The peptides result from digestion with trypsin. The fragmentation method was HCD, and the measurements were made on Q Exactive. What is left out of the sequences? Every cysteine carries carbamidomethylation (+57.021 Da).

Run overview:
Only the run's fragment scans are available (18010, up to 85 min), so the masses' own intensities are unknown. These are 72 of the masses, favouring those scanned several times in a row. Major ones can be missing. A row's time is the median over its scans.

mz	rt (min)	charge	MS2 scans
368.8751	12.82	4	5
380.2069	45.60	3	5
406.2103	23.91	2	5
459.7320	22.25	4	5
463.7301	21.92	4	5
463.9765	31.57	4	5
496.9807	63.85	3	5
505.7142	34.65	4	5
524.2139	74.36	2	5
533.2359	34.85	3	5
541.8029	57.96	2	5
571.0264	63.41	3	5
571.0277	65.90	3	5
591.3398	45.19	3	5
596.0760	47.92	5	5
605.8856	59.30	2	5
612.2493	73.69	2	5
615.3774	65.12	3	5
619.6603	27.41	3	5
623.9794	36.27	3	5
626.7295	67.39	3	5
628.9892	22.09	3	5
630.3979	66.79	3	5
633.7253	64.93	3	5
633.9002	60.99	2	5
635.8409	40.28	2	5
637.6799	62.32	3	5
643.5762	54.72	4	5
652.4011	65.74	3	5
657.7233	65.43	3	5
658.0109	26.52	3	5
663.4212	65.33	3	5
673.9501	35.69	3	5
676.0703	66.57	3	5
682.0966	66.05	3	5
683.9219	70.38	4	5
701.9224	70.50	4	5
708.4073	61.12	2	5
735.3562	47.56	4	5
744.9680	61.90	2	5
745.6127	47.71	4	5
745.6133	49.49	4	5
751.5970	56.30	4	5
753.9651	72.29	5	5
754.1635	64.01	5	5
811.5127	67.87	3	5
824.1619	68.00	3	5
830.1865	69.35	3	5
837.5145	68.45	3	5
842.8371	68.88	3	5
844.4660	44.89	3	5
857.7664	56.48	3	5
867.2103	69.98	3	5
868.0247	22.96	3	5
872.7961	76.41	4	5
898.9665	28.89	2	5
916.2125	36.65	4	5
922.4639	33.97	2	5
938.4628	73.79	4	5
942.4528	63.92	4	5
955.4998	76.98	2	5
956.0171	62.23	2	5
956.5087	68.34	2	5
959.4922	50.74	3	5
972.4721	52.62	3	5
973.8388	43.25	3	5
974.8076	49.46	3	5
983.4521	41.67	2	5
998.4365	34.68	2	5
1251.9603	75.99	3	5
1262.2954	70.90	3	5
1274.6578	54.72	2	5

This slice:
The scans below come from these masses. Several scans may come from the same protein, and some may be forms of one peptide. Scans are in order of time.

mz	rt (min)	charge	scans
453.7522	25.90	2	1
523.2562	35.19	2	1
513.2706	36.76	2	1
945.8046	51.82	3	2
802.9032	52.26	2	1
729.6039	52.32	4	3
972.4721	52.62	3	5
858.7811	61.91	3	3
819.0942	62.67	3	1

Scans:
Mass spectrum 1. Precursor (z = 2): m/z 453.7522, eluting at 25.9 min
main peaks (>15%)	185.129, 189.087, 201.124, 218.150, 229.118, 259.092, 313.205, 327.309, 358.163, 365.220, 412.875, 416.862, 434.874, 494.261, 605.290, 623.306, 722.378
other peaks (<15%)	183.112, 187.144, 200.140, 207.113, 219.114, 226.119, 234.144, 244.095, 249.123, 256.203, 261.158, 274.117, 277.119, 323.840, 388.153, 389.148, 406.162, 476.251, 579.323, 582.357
Peptide call: ALVEEFAK - almost certain, 98%
Protein: Ubiquitin carboxyl-terminal hydrolase 2 (USP2, O75604)
Fragment matches:
185.129 b(2)
200.140 y(2)-H2O
201.124 y(2)-NH3
218.150 y(2)
219.114 int(FA)
229.118 int(VE)
249.123 int(EF-CO)
256.203 a(3)
259.092 int(EE)
277.119 int(EF)
358.163 int(VEE)
365.220 y(3)
388.153 int(EEF-H2O)
406.162 int(EEF)
476.251 y(4)-H2O
494.261 y(4)
605.290 y(5)-H2O
623.306 y(5)
722.378 y(6)

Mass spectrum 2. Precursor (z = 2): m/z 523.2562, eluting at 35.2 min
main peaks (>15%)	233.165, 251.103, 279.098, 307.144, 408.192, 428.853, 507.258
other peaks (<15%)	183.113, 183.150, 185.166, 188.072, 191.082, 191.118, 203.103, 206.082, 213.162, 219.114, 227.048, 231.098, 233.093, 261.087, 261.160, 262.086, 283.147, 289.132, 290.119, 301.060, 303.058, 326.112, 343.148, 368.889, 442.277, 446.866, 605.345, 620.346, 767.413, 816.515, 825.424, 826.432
Peptide call: DYFIVTCK - almost certain, 99%
Fragment matches:
185.166 int(IV-CO)
213.162 int(IV)
233.165 int(FI-CO)
251.103 a(2)
261.087 b(2)-H2O
261.160 int(FI)
262.086 int(TC)
279.098 b(2)
289.132 y(2)-H2O
290.119 y(2)-NH3
307.144 y(2)
408.192 y(3)
507.258 y(4)
620.346 y(5)
767.413 y(6)

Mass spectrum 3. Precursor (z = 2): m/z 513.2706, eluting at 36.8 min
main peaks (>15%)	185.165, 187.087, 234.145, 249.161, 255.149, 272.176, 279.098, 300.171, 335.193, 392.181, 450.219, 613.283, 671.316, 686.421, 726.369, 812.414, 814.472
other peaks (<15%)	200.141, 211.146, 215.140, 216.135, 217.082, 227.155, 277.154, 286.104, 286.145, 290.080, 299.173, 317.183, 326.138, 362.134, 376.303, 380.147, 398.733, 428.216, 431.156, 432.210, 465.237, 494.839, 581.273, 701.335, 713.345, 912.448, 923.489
Peptide call: IWIYDTSK - about even, 50% or LWIYDTSK - about even, 50%
The I/L forms fit the peaks equally well.
Fragment matches (top candidate):
216.135 y(2)-H2O
217.082 int(DT)
234.145 y(2)
249.161 int(IY-CO)
272.176 a(2)
277.154 int(IY)
279.098 int(YD)
300.171 b(2)
317.183 y(3)-H2O
335.193 y(3)
362.134 int(YDT-H2O)
380.147 int(YDT)
392.181 int(IYD)
432.210 y(4)-H2O
450.219 y(4)
613.283 y(5)
726.369 y(6)
912.448 y(7)

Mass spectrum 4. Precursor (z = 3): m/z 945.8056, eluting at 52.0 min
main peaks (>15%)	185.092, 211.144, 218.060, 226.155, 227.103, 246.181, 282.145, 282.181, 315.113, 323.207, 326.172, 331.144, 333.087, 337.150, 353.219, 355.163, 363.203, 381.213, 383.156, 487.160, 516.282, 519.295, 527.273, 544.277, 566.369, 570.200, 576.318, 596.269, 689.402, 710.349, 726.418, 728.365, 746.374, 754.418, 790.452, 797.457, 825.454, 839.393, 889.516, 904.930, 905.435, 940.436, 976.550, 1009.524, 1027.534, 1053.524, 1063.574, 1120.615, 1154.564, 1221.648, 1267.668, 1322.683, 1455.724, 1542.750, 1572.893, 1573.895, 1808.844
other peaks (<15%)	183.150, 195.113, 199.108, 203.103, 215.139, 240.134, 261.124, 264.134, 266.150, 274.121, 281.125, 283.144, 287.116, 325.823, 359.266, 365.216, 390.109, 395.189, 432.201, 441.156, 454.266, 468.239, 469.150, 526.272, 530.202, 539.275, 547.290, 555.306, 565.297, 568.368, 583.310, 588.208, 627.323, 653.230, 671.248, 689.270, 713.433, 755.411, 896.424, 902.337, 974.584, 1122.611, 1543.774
Peptide call: TTPPSVYPLAPGCGDTTGSSVTLGCLVK - almost certain, 99%
Fragment matches:
185.092 b(2)-H2O
203.103 b(2)
246.181 y(2)
282.145 b(3)-H2O
282.181 int(PLA)
315.113 int(PGC)
331.144 int(LGC)
333.087 int(CGD)
359.266 y(3)
381.213 int(PPSV)
390.109 int(GCGD)
487.160 int(PGCGD)
519.295 y(4)
544.277 int(PPSVY)
565.297 b(6)-H2O
576.318 y(5)
583.310 b(6)
588.208 int(PGCGDT)
689.402 y(6)
728.365 b(7)-H2O
746.374 b(7)
790.452 y(7)
889.516 y(8)
896.424 y(18)-NH3++
904.930 y(18)++
905.435 y(18)++ M+1
940.436 y(19)++
976.550 y(9)
1009.524 b(10)-H2O
1027.534 b(10)
1063.574 y(10)
1120.615 y(11)
1221.648 y(12)
1322.683 y(13)
1808.844 y(18)

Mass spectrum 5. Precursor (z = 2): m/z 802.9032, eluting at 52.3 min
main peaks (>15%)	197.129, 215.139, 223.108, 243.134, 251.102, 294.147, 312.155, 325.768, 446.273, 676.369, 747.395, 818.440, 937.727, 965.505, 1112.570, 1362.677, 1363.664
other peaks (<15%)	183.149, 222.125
Peptide call: EISYFFAATEVTAR - almost certain, 99%
Fragment matches:
215.139 a(2)
223.108 int(SY-CO)
243.134 b(2)
251.102 int(SY)
312.155 b(3)-H2O
446.273 y(4)
676.369 y(6)
747.395 y(7)
818.440 y(8)
965.505 y(9)
1112.570 y(10)
1362.677 y(12)

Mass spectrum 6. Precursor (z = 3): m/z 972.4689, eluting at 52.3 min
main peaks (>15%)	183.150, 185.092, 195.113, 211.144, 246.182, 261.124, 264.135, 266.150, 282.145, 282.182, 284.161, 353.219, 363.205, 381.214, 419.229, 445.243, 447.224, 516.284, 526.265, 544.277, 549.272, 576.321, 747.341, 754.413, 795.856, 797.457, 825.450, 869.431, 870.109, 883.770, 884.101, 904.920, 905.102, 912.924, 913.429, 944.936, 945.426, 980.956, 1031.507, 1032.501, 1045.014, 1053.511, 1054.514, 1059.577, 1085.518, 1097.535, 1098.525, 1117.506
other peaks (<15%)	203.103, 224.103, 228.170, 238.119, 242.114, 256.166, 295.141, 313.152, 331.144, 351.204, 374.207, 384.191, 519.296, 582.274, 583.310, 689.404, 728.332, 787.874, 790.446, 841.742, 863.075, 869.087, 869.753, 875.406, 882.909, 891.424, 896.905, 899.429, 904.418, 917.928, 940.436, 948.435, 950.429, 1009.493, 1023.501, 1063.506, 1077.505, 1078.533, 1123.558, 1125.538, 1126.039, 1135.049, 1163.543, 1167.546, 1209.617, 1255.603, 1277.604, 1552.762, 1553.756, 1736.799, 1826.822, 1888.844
Peptide call: TTPPSVY(ph)PLAPGCGDTTGSSVTLGCLVK - about even, 40% or TTPPSVYPLAPGCGDTTGS(ph)SVTLGCLVK - less likely, 15% or TTPPSVYPLAPGCGDTTGSS(ph)VTLGCLVK - less likely, 10% or TTPPSVYPLAPGCGDTT(ph)GSSVTLGCLVK - less likely, 5%
The fragments leave the site open.
Fragment matches (top candidate):
185.092 b(2)-H2O
203.103 b(2)
228.170 y(2)-H2O
246.182 y(2)
282.145 b(3)-H2O
519.296 y(4)
576.321 y(5)
583.310 b(6)
689.404 y(6)
790.446 y(7)
904.920 y(18)++
940.436 y(19)++

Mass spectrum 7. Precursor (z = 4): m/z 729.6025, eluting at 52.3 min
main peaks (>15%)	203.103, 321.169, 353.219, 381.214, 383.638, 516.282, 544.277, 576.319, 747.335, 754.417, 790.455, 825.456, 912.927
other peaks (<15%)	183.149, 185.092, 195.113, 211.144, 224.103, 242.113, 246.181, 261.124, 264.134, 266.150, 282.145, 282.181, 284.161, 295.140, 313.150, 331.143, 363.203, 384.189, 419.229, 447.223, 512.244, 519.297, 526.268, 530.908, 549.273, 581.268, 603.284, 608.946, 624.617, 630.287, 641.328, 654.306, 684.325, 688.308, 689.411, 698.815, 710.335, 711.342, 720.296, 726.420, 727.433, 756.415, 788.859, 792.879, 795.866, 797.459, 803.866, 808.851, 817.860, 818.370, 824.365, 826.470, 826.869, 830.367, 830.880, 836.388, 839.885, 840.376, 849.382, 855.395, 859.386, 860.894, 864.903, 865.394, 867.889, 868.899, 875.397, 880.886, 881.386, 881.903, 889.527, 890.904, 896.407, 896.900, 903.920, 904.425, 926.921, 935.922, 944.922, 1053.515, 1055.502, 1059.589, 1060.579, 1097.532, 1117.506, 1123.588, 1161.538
Peptide call: TTPPSVY(ph)PLAPGCGDTTGSSVTLGCLVK - less likely, 30% or TTPPSVYPLAPGCGDT(ph)TGSSVTLGCLVK - less likely, 25% or TTPPSVYPLAPGCGDTT(ph)GSSVTLGCLVK - less likely, 20% or TTPPSVYPLAPGCGDTTGS(ph)SVTLGCLVK - less likely, 5%
The fragments leave the site open.
Fragment matches (top candidate):
185.092 b(2)-H2O
203.103 b(2)
246.181 y(2)
282.145 b(3)-H2O
519.297 y(4)
576.319 y(5)
689.411 y(6)
790.455 y(7)
889.527 y(8)
896.407 y(18)-NH3++

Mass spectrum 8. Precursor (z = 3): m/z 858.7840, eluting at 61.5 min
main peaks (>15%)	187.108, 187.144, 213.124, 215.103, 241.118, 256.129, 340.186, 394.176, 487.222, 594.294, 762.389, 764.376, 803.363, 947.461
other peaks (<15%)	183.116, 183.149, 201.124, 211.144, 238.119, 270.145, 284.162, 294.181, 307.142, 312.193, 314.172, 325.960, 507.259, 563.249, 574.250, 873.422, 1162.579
Peptide call: DVVM(ox)TQTPLTLSVIIGQPASISCK - highly likely, 90%
Fragment matches:
183.149 int(PL-CO)
187.108 a(2)
201.124 int(LS)
211.144 int(PL)
215.103 b(2)
238.119 int(PAS-H2O)
256.129 int(PAS)
294.181 int(TPL-H2O)
307.142 y(2)
312.193 int(TPL)
314.172 b(3)
394.176 y(3)
507.259 y(4)
594.294 y(5)
762.389 y(7)
873.422 y(8)-NH3
947.461 y(9)

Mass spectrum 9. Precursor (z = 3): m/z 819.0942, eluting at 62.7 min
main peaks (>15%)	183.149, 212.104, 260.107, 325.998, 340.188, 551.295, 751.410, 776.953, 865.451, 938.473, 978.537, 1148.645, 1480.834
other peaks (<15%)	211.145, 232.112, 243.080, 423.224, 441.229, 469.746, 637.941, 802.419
Peptide call: VCPIETPEGPNIGLINSLAAYAR - highly likely, 90%
Fragment matches:
183.149 int(PI-CO)
211.145 int(PI)
212.104 int(PN)
232.112 a(2)
260.107 b(2)
340.188 int(PIE)
551.295 y(5)
751.410 y(7)
865.451 y(8)
978.537 y(9)
1148.645 y(11)

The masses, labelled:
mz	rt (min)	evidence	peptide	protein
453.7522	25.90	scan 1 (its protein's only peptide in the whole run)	ALVEEFAK	USP2 (rests on one peptide)
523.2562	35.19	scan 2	DYFIVTCK	-
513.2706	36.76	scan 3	IWIYDTSK (I or L uncertain)	-
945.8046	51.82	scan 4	TTPPSVYPLAPGCGDTTGSSVTLGCLVK	-
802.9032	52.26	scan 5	EISYFFAATEVTAR	-
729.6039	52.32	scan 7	TTPPSVY(ph)PLAPGCGDTTGSSVTLGCLVK (only a guess)	-
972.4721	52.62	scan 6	TTPPSVY(ph)PLAPGCGDTTGSSVTLGCLVK (only a guess)	-
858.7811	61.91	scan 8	DVVM(ox)TQTPLTLSVIIGQPASISCK	-
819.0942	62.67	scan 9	VCPIETPEGPNIGLINSLAAYAR	-